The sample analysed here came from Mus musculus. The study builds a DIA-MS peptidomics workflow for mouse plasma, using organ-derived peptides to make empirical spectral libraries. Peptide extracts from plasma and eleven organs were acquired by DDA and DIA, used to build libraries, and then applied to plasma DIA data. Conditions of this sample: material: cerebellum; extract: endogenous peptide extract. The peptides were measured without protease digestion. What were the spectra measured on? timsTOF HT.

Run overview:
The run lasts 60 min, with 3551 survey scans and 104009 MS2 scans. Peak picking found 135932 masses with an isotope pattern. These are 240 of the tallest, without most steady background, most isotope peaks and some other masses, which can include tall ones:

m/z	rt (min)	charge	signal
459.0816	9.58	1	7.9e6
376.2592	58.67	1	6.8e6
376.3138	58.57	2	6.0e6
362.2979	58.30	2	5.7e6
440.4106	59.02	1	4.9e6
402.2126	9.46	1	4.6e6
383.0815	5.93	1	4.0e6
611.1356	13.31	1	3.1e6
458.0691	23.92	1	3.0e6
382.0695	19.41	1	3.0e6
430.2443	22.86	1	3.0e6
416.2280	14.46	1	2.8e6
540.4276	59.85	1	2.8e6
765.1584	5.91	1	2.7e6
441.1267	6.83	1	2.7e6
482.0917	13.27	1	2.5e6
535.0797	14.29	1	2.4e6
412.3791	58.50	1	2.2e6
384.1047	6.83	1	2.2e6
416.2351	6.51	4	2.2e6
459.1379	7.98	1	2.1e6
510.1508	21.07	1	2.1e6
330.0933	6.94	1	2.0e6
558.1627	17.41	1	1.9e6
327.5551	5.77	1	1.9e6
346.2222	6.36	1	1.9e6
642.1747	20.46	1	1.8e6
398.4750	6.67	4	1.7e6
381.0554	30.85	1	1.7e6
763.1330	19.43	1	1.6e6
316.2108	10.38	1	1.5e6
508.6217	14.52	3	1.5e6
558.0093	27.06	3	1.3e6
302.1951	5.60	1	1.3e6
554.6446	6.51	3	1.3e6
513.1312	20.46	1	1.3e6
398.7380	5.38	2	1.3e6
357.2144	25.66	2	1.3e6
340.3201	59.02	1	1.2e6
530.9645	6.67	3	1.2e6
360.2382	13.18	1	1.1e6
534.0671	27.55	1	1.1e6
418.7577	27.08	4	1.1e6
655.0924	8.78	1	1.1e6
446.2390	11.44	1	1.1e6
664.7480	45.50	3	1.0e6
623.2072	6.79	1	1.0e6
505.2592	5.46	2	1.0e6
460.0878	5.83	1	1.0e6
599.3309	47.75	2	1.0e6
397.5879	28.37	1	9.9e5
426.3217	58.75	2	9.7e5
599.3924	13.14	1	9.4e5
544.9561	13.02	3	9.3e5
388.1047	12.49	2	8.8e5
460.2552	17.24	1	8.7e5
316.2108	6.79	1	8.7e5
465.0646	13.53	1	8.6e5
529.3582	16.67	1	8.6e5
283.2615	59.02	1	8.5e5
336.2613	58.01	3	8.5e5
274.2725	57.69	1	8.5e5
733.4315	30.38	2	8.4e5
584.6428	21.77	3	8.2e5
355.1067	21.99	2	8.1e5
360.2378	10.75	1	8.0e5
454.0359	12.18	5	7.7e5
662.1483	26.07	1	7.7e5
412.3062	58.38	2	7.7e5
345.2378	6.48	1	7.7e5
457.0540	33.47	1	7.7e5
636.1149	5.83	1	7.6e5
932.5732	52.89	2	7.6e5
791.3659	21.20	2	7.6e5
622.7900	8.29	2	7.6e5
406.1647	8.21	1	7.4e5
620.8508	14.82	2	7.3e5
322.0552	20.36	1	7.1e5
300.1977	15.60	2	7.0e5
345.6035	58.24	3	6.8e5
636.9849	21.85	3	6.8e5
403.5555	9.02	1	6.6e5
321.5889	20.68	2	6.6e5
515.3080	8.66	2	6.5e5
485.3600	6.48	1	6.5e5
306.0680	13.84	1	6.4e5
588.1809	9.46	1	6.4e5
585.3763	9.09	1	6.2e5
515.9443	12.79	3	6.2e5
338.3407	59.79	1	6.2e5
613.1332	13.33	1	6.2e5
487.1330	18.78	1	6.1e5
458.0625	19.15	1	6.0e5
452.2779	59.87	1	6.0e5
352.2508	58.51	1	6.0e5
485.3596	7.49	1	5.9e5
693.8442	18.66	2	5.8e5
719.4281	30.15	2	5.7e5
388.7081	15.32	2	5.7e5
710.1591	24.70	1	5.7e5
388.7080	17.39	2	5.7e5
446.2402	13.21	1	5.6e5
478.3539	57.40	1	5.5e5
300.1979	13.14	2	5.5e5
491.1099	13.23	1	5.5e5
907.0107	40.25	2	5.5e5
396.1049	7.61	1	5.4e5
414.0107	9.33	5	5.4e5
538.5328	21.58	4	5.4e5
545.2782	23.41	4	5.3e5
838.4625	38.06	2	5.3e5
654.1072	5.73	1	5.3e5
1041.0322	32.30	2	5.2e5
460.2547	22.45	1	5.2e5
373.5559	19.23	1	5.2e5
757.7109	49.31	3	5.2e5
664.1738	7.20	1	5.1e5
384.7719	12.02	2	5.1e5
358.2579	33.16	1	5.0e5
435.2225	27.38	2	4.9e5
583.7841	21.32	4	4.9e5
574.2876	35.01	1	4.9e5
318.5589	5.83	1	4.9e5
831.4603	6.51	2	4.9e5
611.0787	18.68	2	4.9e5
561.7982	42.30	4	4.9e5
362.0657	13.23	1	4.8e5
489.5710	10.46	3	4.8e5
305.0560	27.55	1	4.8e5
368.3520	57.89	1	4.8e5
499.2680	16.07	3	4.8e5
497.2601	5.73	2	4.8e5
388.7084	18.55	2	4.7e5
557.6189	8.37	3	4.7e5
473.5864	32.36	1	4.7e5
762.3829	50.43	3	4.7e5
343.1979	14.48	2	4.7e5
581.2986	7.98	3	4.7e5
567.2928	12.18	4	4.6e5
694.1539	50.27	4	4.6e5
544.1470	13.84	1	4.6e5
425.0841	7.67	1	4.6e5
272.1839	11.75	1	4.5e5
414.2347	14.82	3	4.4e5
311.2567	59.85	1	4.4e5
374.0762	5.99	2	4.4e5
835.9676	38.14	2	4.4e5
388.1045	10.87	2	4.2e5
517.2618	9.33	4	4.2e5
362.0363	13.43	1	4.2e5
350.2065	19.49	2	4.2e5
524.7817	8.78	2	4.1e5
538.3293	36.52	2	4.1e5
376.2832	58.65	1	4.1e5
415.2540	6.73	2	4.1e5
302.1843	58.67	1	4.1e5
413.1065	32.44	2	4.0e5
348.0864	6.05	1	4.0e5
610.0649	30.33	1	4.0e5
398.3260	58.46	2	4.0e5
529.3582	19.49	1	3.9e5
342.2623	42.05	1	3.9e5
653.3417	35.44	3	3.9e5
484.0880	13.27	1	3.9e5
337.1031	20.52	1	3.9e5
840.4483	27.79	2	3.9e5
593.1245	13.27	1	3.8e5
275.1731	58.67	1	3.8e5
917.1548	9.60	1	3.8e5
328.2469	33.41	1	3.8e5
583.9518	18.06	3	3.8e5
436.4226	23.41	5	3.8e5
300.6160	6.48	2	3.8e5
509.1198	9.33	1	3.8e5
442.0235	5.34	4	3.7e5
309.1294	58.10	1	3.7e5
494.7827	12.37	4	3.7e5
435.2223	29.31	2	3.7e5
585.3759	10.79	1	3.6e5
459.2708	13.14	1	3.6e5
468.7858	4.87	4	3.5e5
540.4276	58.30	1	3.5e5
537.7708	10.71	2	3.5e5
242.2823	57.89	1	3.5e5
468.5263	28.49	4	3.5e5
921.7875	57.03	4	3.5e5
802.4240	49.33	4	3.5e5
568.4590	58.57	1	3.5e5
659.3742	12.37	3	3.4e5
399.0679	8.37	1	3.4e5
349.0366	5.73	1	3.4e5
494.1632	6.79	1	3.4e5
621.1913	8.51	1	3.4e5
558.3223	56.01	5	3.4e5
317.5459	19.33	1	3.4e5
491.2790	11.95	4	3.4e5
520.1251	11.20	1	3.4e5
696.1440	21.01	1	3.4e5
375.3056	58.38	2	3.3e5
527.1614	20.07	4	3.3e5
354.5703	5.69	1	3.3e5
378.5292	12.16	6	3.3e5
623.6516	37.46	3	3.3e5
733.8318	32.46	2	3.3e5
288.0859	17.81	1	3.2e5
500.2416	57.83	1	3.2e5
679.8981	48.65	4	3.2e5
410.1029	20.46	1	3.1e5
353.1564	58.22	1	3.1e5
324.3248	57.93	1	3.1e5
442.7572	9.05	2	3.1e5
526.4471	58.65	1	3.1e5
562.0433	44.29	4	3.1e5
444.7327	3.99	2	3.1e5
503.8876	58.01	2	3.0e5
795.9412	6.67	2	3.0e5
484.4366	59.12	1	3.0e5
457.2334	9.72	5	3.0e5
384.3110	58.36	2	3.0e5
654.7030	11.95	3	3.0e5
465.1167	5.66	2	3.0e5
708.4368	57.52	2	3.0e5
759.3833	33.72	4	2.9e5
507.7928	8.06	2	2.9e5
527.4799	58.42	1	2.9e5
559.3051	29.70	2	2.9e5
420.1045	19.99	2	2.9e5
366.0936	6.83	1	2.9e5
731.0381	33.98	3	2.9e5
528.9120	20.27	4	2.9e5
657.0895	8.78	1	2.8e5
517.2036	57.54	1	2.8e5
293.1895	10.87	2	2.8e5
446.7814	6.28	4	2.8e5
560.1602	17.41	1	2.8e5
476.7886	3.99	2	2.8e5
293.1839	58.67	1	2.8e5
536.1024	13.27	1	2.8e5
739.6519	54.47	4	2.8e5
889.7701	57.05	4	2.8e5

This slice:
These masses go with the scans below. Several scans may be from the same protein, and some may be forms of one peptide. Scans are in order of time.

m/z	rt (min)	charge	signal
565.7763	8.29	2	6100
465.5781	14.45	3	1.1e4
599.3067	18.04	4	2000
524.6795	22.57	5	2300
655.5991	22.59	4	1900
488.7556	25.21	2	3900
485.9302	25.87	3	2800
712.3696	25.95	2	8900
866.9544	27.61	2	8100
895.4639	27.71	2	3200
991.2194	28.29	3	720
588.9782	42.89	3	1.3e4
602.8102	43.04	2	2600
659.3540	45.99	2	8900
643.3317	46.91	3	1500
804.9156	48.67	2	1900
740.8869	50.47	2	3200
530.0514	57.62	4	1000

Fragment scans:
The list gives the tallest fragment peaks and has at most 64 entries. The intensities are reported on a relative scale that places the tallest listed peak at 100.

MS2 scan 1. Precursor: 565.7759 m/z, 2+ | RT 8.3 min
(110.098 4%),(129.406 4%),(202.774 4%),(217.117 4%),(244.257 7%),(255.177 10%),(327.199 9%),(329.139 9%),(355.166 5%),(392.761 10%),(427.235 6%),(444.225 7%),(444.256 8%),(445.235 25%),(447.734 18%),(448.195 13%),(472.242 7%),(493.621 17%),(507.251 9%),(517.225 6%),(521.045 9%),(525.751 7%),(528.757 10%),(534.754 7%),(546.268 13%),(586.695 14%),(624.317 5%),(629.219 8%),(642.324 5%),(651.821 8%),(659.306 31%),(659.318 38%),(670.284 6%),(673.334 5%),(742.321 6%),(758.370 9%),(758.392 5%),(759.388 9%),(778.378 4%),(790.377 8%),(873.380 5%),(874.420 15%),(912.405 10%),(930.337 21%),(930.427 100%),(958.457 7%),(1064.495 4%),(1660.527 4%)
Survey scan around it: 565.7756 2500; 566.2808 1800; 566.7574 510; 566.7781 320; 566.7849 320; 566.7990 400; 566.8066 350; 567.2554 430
Peak identities:
  444.225 y4+
  659.306 y6+
  758.370 y7+
  930.427 y9+
  472.242 b5+
  958.457 b9+
  912.405 y9-H2O+
  355.166 b4-H2O+
Ranked matches:
#1 TVGDVNTDRPG, 0.99
From: Acyl-CoA-binding protein (Dbi, P31786)

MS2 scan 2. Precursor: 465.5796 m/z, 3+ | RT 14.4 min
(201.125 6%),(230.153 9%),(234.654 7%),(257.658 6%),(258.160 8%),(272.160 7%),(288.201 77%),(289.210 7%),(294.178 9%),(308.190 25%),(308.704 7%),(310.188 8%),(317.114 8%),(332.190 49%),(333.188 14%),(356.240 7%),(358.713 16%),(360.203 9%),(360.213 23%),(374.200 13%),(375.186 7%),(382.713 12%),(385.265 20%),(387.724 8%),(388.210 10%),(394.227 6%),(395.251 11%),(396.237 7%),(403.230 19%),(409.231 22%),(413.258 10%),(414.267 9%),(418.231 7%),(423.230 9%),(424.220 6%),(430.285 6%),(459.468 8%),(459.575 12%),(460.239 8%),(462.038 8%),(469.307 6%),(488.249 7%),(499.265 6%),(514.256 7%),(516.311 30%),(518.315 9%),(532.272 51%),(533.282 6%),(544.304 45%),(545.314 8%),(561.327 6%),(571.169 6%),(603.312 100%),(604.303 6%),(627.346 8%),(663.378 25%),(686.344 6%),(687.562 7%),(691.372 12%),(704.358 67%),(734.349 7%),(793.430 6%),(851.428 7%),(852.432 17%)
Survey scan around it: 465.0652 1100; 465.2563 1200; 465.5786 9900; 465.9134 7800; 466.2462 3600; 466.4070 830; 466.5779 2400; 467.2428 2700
Peak identities:
  288.201 y2+
  403.230 y3+
  532.272 y4+
  603.312 y5+
  704.358 y6+
  851.428 y7+
  356.240 b3+
  413.258 b4+
  544.304 b5+
  691.372 b6+
  514.256 y4-H2O+
  686.344 y6-H2O+
  395.251 b4-H2O+
  396.237 b4-NH3+
  423.230 b8-H2O++
  385.265 a4+
  516.311 a5+
  663.378 a6+
  459.575 p-H2O+++
Ranked matches:
#1 RAKGMFTAEDLR, 0.99
From: V-type proton ATPase subunit F (Atp6v1f, Q9D1K2)

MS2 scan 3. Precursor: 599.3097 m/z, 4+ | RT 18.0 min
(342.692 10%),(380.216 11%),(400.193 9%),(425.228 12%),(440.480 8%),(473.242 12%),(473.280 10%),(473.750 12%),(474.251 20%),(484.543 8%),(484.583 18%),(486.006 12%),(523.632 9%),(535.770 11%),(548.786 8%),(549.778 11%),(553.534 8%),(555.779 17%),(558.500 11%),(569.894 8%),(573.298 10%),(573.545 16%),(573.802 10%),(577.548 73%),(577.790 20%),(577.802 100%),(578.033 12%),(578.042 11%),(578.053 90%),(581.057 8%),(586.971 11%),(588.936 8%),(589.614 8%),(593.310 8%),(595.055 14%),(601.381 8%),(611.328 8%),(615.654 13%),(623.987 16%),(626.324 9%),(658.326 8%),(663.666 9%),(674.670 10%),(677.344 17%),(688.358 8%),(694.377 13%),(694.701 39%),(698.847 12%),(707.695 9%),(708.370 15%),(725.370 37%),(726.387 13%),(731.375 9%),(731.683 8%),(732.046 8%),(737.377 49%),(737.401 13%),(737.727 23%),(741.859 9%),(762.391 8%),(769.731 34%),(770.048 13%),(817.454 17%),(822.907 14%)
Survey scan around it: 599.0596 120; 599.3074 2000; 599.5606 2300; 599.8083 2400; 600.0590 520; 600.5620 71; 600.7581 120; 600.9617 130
Peak identities:
  473.280 y4+
  601.381 y5+
  817.454 y7+
  473.750 y8++
  725.370 y12++
  593.310 y16+++
  694.377 y18+++
  737.377 y19+++
  769.731 y20+++
  577.548 y20++++
  473.242 b9++
  595.055 p-NH3++++
  577.802 y20++++ 13C
  578.053 y20++++ 13C2
Ranked matches:
#1 SPEFRISGAPDKYESEKQRLG, 0.90
From: Myelin-associated glycoprotein (Mag, P20917)

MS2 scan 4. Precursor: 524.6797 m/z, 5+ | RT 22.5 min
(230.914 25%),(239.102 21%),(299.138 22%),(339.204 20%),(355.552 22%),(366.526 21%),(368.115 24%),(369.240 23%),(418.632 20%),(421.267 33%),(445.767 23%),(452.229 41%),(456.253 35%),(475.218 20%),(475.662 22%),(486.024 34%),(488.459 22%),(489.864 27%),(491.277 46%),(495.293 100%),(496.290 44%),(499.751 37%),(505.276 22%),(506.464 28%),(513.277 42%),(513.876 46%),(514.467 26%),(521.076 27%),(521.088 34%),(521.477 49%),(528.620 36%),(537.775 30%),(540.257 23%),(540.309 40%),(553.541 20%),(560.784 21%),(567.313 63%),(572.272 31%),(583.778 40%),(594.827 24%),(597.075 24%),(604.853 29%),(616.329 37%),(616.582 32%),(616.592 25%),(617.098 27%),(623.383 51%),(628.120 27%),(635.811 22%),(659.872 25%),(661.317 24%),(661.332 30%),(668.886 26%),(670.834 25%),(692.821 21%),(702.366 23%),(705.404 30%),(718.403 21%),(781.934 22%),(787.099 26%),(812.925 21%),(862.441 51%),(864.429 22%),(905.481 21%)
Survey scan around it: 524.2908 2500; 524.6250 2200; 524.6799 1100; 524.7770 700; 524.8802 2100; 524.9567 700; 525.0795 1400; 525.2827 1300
Peak identities:
  239.102 y2+
  495.293 y4+
  623.383 y5+
  540.309 y9++
  668.886 y11++
  718.403 y12++
  567.313 y14+++
  475.662 y20^5
  513.277 y22^5
  661.317 b7+
  659.872 y11-H2O++
  572.272 b6-H2O+
  583.778 b11-H2O++
  521.076 p-H2O^5
Ranked matches:
#1 GTSKESAMKTYVEKVDELKKKYG, 0.90
From: Acyl-CoA-binding protein (Dbi, P31786)

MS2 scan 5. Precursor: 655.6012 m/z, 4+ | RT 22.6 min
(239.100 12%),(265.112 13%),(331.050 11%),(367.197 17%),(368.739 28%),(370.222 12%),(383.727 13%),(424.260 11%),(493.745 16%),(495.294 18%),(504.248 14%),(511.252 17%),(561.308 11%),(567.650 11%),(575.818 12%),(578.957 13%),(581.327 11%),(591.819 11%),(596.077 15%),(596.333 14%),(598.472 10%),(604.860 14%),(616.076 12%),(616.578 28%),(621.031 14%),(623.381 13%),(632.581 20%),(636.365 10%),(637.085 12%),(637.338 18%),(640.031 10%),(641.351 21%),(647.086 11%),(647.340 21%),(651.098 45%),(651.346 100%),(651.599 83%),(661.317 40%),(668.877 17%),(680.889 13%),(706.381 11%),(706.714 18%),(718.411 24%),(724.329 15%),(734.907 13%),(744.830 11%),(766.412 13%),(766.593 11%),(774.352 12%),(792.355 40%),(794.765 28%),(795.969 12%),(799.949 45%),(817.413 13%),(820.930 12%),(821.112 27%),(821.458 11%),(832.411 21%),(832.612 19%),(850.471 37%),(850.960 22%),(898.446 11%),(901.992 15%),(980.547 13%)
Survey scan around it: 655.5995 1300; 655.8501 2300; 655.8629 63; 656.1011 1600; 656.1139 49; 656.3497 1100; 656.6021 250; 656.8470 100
Same neutral mass as scan 4, at another charge and at about the same time. Shared peaks include that scan's b7+, y2+, y4+, y5+, y11++ and y12++.
Peak identities:
  239.100 y2+
  367.197 y3+
  495.294 y4+
  623.381 y5+
  368.739 y6++
  980.547 y8+
  668.877 y11++
  718.411 y12++
  799.949 y13++
  850.471 y14++
  706.381 y18+++
  821.112 y21+++
  616.076 y21++++
  661.317 b7+
  792.355 b8+
  511.252 b10++
  424.260 y7-H2O++
  774.352 b8-H2O+
  651.098 p-H2O++++
  651.346 p-NH3++++
  651.599 p-NH3++++ 13C
  706.714 y18+++ 13C
Ranked matches:
#1 GTSKESAMKTYVEKVDELKKKYG, 0.99
From: Acyl-CoA-binding protein (Dbi, P31786)

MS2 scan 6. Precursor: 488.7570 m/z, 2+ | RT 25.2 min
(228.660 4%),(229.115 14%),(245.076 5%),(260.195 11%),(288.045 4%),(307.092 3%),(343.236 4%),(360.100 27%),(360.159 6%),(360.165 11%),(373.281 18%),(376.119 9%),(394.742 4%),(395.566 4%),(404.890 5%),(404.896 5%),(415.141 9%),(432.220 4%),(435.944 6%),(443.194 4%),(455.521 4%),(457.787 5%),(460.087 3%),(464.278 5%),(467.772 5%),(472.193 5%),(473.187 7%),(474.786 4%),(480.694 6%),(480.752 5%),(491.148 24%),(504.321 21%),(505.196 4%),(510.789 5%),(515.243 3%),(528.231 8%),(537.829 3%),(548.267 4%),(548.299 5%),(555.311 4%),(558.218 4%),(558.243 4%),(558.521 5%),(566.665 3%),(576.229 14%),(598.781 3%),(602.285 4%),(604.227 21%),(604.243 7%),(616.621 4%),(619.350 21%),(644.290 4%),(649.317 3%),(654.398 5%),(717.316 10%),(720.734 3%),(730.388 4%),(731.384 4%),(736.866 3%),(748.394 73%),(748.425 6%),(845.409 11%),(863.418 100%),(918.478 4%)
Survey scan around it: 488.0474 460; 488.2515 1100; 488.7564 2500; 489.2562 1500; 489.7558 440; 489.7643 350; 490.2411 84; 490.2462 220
Peak identities:
  260.195 y2+
  373.281 y3+
  504.321 y4+
  619.350 y5+
  748.394 y6+
  863.418 y7+
  432.220 y7++
  229.115 b2+
  473.187 b4+
  604.227 b5+
  717.316 b6+
  730.388 y6-H2O+
  845.409 y7-H2O+
  576.229 a5+
  245.076 internal-DE
  360.159 internal-DML
  376.119 internal-EDM
Ranked matches:
#1 LDEDMLLK, 0.99
From: Secretogranin-2 (Scg2, Q03517)

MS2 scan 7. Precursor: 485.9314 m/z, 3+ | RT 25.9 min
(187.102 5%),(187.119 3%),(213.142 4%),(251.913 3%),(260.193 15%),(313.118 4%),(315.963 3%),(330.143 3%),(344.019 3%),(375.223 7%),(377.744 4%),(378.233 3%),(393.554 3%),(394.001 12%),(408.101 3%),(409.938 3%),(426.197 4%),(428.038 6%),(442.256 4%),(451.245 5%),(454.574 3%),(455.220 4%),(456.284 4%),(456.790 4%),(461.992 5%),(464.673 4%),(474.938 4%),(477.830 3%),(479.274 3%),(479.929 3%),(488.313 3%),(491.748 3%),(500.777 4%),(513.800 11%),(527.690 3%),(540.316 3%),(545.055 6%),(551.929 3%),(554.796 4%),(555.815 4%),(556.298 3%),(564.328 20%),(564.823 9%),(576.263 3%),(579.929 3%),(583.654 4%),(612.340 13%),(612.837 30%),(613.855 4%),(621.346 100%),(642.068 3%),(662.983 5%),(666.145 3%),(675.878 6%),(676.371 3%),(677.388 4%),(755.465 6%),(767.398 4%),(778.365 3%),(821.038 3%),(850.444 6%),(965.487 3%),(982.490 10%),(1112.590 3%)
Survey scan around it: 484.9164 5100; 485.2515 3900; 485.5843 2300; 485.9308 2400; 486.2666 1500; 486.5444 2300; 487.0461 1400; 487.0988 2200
Peak identities:
  260.193 y2+
  375.223 y3+
  488.313 y4+
  755.465 y7+
  378.233 y7++
  456.284 y8++
  513.800 y9++
  564.328 y10++
  621.346 y11++
  555.815 y10-NH3++
  612.340 y11-H2O++
  612.837 y11-NH3++
  479.929 p-H2O+++
  456.790 y8++ 13C
Ranked matches:
#1 DVNTDRPGLLDLK, 0.99
From: Acyl-CoA-binding protein (Dbi, P31786)

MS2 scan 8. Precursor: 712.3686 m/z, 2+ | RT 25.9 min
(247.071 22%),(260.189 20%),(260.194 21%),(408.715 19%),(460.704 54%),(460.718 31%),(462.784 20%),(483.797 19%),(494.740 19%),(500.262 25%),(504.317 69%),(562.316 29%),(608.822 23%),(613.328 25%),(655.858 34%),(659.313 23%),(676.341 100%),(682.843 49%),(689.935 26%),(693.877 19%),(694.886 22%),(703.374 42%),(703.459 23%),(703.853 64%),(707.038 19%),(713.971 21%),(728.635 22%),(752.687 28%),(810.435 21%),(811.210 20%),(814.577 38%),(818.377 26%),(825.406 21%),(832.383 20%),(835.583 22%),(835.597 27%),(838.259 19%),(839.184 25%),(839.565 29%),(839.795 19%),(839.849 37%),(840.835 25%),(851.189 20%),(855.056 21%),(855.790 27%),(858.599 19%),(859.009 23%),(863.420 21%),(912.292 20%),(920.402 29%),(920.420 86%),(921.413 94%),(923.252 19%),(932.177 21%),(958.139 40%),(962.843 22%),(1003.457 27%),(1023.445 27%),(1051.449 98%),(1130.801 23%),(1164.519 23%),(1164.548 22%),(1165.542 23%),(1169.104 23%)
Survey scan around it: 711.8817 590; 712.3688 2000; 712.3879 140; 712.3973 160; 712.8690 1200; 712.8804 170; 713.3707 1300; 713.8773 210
Against scan 6, the neutral mass is about 447.22 Da heavier. The peaks in common include that scan's y2+, y4+ and y7+. Shifted by that mass: scan 6's b2+ to 676.341 (b5+ here), b4+ to 920.420 (b7+ here), b5+ to 1051.449 (b8+ here), b6+ to 1164.548 (b9+ here).
Peak identities:
  260.194 y2+
  504.317 y4+
  863.420 y7+
  676.341 b5+
  920.420 b7+
  460.704 b7++
  1051.449 b8+
  1164.548 b9+
  659.313 b5-NH3+
  703.374 p-H2O++
  703.853 p-NH3++
  1165.542 b9+ 13C
Ranked matches:
#1 RQYLDEDMLLK, 0.90
From: Secretogranin-2 (Scg2, Q03517)

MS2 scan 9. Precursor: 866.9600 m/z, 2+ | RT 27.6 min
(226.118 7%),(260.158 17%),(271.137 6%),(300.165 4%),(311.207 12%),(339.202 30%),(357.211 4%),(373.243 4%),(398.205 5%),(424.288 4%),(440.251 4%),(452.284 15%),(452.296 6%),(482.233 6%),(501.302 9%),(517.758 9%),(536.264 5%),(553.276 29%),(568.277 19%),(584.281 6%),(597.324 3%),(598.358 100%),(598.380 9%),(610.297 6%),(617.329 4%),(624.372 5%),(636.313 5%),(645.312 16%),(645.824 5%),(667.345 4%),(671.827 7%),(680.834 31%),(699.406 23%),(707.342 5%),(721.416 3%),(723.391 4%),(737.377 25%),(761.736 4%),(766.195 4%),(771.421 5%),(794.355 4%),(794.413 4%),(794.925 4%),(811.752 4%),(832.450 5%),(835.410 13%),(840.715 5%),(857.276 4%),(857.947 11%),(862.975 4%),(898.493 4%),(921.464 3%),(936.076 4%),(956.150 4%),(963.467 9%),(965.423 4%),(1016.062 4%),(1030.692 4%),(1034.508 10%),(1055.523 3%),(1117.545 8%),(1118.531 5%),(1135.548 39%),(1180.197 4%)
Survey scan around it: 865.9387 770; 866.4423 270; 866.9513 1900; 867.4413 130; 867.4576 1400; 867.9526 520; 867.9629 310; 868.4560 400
Peak identities:
  260.158 y2+
  373.243 y3+
  501.302 y5+
  598.358 y6+
  699.406 y7+
  898.493 y9+
  271.137 b4+
  482.233 b7+
  553.276 b8+
  610.297 b9+
  707.342 b10+
  835.410 b11+
  963.467 b12+
  1034.508 b13+
  1135.548 b14+
  1117.545 b14-H2O+
  1118.531 b14-NH3+
  857.947 p-H2O++
  226.118 internal-PQ
  339.202 internal-PGAL
  398.205 internal-QATP
  452.284 internal-PGALL
Ranked matches:
#1 AAGAGPGAGPQQATPGALLQ, 0.99
From: U5 small nuclear ribonucleoprotein 40 kDa protein (Snrnp40, Q6PE01)

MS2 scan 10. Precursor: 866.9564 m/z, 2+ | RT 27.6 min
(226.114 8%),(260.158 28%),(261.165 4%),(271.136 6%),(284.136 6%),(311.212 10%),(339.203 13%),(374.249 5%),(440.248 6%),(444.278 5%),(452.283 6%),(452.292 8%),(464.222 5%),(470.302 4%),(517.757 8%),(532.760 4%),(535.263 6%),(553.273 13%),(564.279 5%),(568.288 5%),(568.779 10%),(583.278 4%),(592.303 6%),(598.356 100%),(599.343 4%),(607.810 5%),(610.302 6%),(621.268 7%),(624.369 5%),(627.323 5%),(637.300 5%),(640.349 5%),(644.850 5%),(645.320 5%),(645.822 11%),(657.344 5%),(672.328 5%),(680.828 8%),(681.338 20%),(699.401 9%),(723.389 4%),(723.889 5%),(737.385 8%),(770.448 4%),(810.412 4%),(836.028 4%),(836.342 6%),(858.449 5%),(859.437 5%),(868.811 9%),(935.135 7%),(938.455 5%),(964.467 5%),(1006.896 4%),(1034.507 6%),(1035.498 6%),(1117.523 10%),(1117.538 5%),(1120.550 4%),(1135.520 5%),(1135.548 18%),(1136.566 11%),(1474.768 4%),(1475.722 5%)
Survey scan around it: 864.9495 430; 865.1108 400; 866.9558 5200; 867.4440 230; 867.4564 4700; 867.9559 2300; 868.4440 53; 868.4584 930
Same precursor as scan 9 and at about the same time. Recurring here: that scan's b4+, b8+, b9+, b13+, b14+, y2+, y6+ and y7+.
Peak identities:
  260.158 y2+
  444.278 y4+
  598.356 y6+
  699.401 y7+
  770.448 y8+
  271.136 b4+
  553.273 b8+
  610.302 b9+
  1034.507 b13+
  1135.548 b14+
  464.222 b7-H2O+
  535.263 b8-H2O+
  1117.538 b14-H2O+
  858.449 p-NH3++
  339.203 internal-PGAL
Ranked matches:
#1 AAGAGPGAGPQQATPGALLQ, 0.90
From: U5 small nuclear ribonucleoprotein 40 kDa protein (Snrnp40, Q6PE01)

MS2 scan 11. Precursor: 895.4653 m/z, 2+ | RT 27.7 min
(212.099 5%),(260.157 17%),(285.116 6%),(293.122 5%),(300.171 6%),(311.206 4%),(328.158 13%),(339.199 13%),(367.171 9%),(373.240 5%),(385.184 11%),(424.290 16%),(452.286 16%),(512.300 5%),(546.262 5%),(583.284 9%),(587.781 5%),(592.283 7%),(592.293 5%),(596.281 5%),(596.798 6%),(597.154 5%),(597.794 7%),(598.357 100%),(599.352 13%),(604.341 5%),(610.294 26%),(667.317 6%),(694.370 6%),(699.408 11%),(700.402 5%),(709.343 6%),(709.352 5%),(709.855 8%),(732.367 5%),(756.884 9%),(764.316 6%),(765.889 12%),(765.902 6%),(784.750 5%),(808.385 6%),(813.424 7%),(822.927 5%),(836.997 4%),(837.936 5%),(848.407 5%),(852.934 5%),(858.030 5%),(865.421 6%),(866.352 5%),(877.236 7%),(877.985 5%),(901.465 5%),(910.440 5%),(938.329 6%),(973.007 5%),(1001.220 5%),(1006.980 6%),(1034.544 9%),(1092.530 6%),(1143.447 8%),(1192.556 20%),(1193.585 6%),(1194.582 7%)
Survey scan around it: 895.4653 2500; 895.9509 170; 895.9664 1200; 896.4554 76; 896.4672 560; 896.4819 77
Against scan 9, the neutral mass is about 57.01 Da heavier. The peaks in common include scan 9's y2+, y3+, y6+ and y7+. Moved by the same mass: scan 9's b8+ to 610.294 (b9+ here), b9+ to 667.317 (b10+ here), b14+ to 1192.556 (b15+ here).
Peak identities:
  260.157 y2+
  373.240 y3+
  598.357 y6+
  699.408 y7+
  328.158 b5+
  385.184 b6+
  610.294 b9+
  667.317 b10+
  1192.556 b15+
  367.171 b6-H2O+
  592.283 b9-H2O+
  452.286 internal-PGALL
Ranked matches:
#1 GAAGAGPGAGPQQATPGALLQ, 0.90
From: U5 small nuclear ribonucleoprotein 40 kDa protein (Snrnp40, Q6PE01)

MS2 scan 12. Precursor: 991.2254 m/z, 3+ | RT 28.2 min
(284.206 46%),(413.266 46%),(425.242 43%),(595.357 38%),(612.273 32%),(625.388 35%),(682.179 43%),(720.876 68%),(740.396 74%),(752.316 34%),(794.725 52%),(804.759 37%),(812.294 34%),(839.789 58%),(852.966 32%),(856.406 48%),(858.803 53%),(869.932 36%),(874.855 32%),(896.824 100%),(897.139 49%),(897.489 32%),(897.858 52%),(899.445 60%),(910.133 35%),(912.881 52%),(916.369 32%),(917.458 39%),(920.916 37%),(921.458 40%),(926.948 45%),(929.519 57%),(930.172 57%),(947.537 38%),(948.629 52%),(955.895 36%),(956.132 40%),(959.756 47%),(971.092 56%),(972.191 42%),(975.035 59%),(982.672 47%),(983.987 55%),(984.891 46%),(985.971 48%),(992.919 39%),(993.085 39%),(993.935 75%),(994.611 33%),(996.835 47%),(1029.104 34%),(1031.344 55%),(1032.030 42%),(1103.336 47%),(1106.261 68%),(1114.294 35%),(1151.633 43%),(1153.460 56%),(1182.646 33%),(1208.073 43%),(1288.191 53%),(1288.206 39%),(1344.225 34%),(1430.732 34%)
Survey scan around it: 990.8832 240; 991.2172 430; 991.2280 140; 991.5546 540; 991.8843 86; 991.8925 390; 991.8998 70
Peak identities: none
Ranked matches: unidentified

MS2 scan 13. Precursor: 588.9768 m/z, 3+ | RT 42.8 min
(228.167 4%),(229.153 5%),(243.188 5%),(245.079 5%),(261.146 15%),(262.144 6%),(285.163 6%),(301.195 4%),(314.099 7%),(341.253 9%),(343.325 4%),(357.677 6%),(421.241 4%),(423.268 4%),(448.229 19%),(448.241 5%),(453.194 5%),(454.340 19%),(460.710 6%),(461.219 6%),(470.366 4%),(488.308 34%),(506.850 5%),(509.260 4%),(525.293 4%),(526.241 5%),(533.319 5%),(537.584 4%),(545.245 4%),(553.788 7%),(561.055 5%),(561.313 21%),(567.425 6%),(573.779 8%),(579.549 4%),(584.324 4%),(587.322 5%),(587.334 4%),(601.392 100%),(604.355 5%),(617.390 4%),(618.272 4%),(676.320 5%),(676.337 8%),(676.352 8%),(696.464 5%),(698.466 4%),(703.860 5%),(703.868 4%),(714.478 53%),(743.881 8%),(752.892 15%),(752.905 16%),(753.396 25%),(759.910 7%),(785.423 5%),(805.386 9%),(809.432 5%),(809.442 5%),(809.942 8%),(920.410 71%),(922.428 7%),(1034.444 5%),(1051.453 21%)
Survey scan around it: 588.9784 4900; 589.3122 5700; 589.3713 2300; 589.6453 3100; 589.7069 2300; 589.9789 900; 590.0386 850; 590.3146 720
Against scan 8, the neutral mass is about 341.19 Da heavier. Shared peaks include scan 8's b5+, b7+, b7++ and b8+. Shifted by that mass: scan 8's y2+ to 601.392 (y5+ here).
Peak identities:
  261.146 y2+
  488.308 y4+
  601.392 y5+
  301.195 y5++
  714.478 y6+
  423.268 y7++
  285.163 b2+
  448.229 b3+
  561.313 b4+
  676.337 b5+
  805.386 b6+
  920.410 b7+
  460.710 b7++
  1051.453 b8+
  752.892 b12++
  809.442 b13++
  696.464 y6-H2O+
  1034.444 b8-NH3+
  743.881 b12-H2O++
  533.319 a4+
  245.079 internal-DE
  341.253 internal-LKV
  454.340 internal-LLKV
  753.396 b12++ 13C
  809.942 b13++ 13C
Ranked matches:
#1 RQYLDEDMLLKVLE, 0.99
From: Secretogranin-2 (Scg2, Q03517)

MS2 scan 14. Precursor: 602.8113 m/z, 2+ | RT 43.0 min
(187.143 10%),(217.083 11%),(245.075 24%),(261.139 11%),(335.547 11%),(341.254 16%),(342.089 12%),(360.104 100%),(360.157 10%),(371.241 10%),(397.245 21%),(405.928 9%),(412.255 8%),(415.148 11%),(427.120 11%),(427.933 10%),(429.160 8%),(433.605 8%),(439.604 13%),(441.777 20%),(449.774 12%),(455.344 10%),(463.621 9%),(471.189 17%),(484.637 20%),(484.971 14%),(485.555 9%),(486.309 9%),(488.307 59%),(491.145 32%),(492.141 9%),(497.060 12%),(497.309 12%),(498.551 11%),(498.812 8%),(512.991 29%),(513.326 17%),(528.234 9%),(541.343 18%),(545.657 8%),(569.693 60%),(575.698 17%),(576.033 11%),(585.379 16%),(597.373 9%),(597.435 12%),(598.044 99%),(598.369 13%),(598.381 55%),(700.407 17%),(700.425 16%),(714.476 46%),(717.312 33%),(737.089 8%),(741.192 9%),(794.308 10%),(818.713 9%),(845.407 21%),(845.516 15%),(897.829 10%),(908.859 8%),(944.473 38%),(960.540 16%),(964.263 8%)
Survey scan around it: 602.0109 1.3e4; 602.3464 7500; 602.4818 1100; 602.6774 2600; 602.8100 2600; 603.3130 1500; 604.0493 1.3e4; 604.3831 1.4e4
Compared with scan 13, the neutral mass is about 560.30 Da lighter. The peaks in common include that scan's y4+ and y6+. Moved by the same mass: that scan's b7+ to 360.104 (b3+ here), b8+ to 491.145 (b4+ here).
Peak identities:
  488.307 y4+
  714.476 y6+
  845.516 y7+
  960.540 y8+
  245.075 b2+
  360.104 b3+
  491.145 b4+
  717.312 b6+
  845.407 b7+
  944.473 b8+
  342.089 b3-H2O+
  217.083 a2+
  341.254 internal-LKV
  360.157 internal-DML
  486.309 internal-MLLK
Ranked matches:
#1 DEDMLLKVLE, 0.99
From: Secretogranin-2 (Scg2, Q03517)

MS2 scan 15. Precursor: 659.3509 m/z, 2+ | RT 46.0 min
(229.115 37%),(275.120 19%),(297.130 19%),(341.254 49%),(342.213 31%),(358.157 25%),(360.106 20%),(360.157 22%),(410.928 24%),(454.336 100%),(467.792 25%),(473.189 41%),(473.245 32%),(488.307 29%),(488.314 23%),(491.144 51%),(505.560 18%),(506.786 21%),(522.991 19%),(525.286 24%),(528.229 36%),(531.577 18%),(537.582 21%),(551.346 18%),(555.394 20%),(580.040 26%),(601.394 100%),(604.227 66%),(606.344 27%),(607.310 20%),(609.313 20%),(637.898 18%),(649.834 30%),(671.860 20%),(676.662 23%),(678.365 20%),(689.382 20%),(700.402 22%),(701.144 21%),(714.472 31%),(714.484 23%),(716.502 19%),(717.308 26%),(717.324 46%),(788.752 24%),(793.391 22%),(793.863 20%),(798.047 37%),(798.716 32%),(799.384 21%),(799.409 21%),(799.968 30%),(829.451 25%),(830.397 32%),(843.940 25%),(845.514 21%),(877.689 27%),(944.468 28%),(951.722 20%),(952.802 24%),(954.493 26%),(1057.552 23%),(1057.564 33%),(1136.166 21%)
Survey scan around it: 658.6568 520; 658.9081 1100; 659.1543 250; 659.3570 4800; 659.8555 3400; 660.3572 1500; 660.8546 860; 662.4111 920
Relative to scan 14, the neutral mass is about 113.08 Da heavier. Shared peaks include that scan's y4+, y6+ and y7+. Moved by the same mass: that scan's b2+ to 358.157 (b3+ here), b3+ to 473.189 (b4+ here), b4+ to 604.227 (b5+ here), b6+ to 830.397 (b7+ here), b8+ to 1057.564 (b9+ here).
Peak identities:
  488.307 y4+
  601.394 y5+
  714.472 y6+
  845.514 y7+
  229.115 b2+
  358.157 b3+
  473.189 b4+
  604.227 b5+
  717.308 b6+
  830.397 b7+
  1057.564 b9+
  341.254 internal-LKV
  360.106 internal-DED
  360.157 internal-DML
  454.336 internal-LLKV
  473.245 internal-DMLL
  491.144 internal-DEDM
Ranked matches:
#1 LDEDMLLKVLE, 0.99
From: Secretogranin-2 (Scg2, Q03517)

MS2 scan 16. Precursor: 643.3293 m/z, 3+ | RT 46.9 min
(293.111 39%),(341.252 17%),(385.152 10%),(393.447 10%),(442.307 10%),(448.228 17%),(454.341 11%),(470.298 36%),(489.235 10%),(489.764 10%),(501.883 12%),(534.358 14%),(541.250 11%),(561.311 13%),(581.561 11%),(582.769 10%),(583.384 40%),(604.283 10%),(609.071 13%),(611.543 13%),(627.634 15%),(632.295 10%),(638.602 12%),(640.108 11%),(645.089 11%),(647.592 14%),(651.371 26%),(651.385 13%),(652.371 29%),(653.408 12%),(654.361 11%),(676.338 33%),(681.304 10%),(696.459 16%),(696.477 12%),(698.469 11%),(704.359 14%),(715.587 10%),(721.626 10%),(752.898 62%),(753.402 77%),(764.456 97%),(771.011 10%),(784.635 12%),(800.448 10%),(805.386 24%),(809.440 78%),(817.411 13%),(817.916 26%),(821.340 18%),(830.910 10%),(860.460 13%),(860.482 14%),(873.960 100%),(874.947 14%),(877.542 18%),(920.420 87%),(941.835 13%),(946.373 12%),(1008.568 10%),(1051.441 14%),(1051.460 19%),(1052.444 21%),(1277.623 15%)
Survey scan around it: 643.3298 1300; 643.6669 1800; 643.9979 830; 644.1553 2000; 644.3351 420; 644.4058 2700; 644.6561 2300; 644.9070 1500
Against scan 13, this peptide measures about 163.06 Da heavier. Recurring here: scan 13's b3+, b4+, b5+, b6+, b7+, b8+, b12++ and b13++. Shifted by that mass: that scan's y4+ to 651.371 (y5+ here), y5+ to 764.456 (y6+ here), y6+ to 877.542 (y7+ here).
Peak identities:
  651.371 y5+
  764.456 y6+
  877.542 y7+
  1008.568 y8+
  448.228 b3+
  561.311 b4+
  676.338 b5+
  805.386 b6+
  920.420 b7+
  1051.460 b8+
  582.769 b9++
  1277.623 b10+
  752.898 b12++
  809.440 b13++
  873.960 b14++
  293.111 y2-H2O+
  454.341 internal-LLKV
  470.298 internal-KVLE
  753.402 b12++ 13C
Ranked matches:
#1 RQYLDEDMLLKVLEY, 0.99
From: Secretogranin-2 (Scg2, Q03517)

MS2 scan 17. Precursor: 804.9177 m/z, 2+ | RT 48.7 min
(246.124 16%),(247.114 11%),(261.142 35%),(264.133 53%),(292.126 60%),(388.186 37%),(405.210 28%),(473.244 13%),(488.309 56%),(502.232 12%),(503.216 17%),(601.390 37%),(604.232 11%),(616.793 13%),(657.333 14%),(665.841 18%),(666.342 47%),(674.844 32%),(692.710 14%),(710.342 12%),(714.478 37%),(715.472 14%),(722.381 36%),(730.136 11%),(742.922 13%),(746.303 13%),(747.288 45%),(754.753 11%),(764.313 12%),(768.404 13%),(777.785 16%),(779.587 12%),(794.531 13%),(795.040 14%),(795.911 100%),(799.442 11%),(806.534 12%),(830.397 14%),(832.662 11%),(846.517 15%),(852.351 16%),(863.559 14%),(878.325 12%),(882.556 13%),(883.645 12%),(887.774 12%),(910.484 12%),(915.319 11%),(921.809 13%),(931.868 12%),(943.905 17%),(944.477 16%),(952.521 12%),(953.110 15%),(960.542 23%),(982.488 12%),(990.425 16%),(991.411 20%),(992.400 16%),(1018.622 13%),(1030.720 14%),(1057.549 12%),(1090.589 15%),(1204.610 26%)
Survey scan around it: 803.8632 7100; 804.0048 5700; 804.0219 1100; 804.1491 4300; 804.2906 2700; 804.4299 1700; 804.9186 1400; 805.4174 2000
Compared with scan 13, this peptide measures about 156.09 Da lighter. Recurring here: that scan's y2+, y4+, y5+ and y6+. Moved by the same mass, divided by the ion's charge: scan 13's b7+ to 764.313 (b6+ here), b12++ to 674.844 (b11++ here).
Peak identities:
  261.142 y2+
  488.309 y4+
  601.390 y5+
  714.478 y6+
  960.542 y8+
  1204.610 y10+
  292.126 b2+
  405.210 b3+
  764.313 b6+
  674.844 b11++
  388.186 b3-NH3+
  502.232 b4-H2O+
  503.216 b4-NH3+
  746.303 b6-H2O+
  747.288 b6-NH3+
  878.325 b7-NH3+
  990.425 b8-H2O+
  991.411 b8-NH3+
  616.793 b10-NH3++
  665.841 b11-H2O++
  666.342 b11-NH3++
  722.381 b12-H2O++
  264.133 a2+
  795.911 p-H2O++
  473.244 internal-DMLL
Ranked matches:
#1 QYLDEDMLLKVLE, 0.99
From: Secretogranin-2 (Scg2, Q03517)

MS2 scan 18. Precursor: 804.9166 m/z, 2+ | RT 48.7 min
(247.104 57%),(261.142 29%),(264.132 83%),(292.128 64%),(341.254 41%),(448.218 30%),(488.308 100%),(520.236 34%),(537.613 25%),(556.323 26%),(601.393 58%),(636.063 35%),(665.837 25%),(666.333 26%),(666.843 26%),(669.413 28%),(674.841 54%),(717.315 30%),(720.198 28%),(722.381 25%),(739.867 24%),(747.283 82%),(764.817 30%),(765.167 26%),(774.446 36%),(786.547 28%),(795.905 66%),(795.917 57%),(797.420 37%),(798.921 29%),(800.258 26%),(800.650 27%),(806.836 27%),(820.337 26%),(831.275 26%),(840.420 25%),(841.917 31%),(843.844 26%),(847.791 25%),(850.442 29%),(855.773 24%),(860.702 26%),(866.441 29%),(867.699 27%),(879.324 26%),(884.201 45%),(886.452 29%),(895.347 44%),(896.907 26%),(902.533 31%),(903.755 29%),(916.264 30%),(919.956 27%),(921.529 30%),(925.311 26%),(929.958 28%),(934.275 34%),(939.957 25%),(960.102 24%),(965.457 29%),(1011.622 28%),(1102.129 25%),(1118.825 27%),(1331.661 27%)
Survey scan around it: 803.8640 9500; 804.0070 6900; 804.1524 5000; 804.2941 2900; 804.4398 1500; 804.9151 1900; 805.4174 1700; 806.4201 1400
Same precursor as scan 17 and at about the same time. The peaks in common include that scan's b2+, b11++, y2+, y4+ and y5+.
Peak identities:
  261.142 y2+
  488.308 y4+
  601.393 y5+
  292.128 b2+
  520.236 b4+
  895.347 b7+
  674.841 b11++
  747.283 b6-NH3+
  1331.661 b11-NH3+
  665.837 b11-H2O++
  666.333 b11-NH3++
  722.381 b12-H2O++
  264.132 a2+
  795.905 p-H2O++
  341.254 internal-LKV
Ranked matches:
#1 QYLDEDMLLKVLE, 0.98
From: Secretogranin-2 (Scg2, Q03517)

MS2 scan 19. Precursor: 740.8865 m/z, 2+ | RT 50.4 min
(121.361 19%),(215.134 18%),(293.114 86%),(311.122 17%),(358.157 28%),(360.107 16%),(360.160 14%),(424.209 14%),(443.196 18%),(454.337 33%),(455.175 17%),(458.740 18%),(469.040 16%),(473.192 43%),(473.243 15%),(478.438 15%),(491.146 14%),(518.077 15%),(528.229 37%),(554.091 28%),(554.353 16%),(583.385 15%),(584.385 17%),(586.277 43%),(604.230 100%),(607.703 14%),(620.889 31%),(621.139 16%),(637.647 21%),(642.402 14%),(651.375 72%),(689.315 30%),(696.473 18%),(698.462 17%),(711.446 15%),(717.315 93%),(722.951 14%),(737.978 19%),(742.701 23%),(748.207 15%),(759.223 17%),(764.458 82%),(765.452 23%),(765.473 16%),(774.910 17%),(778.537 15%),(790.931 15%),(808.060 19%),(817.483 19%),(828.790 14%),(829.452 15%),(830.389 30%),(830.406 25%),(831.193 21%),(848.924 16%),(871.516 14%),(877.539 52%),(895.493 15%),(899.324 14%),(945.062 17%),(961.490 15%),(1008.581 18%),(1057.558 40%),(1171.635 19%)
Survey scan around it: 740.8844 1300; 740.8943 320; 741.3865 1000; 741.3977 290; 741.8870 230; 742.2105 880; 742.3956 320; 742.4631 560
Relative to scan 15, this peptide measures about 163.07 Da heavier. Shared peaks include scan 15's b3+, b4+, b5+, b6+, b7+ and b9+. Moved by the same mass: that scan's y4+ to 651.375 (y5+ here), y5+ to 764.458 (y6+ here), y6+ to 877.539 (y7+ here), y7+ to 1008.581 (y8+ here).
Peak identities:
  311.122 y2+
  424.209 y3+
  651.375 y5+
  764.458 y6+
  877.539 y7+
  1008.581 y8+
  358.157 b3+
  473.192 b4+
  604.230 b5+
  717.315 b6+
  830.389 b7+
  1057.558 b9+
  293.114 y2-H2O+
  455.175 b4-H2O+
  689.315 a6+
  360.107 internal-DED
  360.160 internal-DML
  454.337 internal-LLKV
  473.243 internal-DMLL
  491.146 internal-DEDM
Ranked matches:
#1 LDEDMLLKVLEY, 0.99
From: Secretogranin-2 (Scg2, Q03517)

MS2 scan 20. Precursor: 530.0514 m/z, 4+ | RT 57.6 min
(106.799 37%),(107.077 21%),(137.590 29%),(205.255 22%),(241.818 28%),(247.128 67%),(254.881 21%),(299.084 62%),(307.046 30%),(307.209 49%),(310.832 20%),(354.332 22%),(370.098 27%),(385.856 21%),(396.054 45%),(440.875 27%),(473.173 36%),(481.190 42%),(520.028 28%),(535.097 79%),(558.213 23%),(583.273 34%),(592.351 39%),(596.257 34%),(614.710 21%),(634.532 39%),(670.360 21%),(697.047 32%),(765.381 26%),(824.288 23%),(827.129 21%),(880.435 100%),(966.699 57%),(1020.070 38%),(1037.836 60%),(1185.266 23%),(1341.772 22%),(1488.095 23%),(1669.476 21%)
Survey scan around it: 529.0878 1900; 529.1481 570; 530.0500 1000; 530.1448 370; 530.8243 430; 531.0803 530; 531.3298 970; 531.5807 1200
Peak identities: none
Ranked matches: no confident match

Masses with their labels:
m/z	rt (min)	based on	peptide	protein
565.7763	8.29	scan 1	TVGDVNTDRPG	Dbi
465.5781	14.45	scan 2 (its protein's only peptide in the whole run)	RAKGMFTAEDLR	Atp6v1f (rests on one peptide)
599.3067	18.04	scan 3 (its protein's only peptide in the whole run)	SPEFRISGAPDKYESEKQRLG	Mag (rests on one peptide)
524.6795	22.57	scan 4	GTSKESAMKTYVEKVDELKKKYG	Dbi
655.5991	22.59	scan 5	GTSKESAMKTYVEKVDELKKKYG	Dbi
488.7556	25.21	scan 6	LDEDMLLK	Scg2
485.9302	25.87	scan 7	DVNTDRPGLLDLK	Dbi
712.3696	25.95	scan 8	RQYLDEDMLLK	Scg2
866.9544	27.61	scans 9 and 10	AAGAGPGAGPQQATPGALLQ	Snrnp40
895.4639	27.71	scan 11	GAAGAGPGAGPQQATPGALLQ	Snrnp40
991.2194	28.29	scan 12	no label	-
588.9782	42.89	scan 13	RQYLDEDMLLKVLE	Scg2
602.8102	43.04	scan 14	DEDMLLKVLE	Scg2
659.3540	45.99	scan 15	LDEDMLLKVLE	Scg2
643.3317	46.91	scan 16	RQYLDEDMLLKVLEY	Scg2
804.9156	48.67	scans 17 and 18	QYLDEDMLLKVLE	Scg2
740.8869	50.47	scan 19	LDEDMLLKVLEY	Scg2
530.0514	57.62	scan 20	no label	-

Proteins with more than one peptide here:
- Scans 1, 4, 5 and 7: 3 peptides of Acyl-CoA-binding protein (Dbi, P31786). These scans cover residues 36-51 and 64-86 of its 87 residues.
- Scans 6, 8, 13, 14, 15, 16, 17, 18 and 19: 8 peptides of Secretogranin-2 (Scg2, Q03517). These scans cover residues 582-596 of its 617 residues.
- Scans 9, 10 and 11: 2 peptides of U5 small nuclear ribonucleoprotein 40 kDa protein (Snrnp40, Q6PE01). These scans cover residues 27-47 of its 358 residues.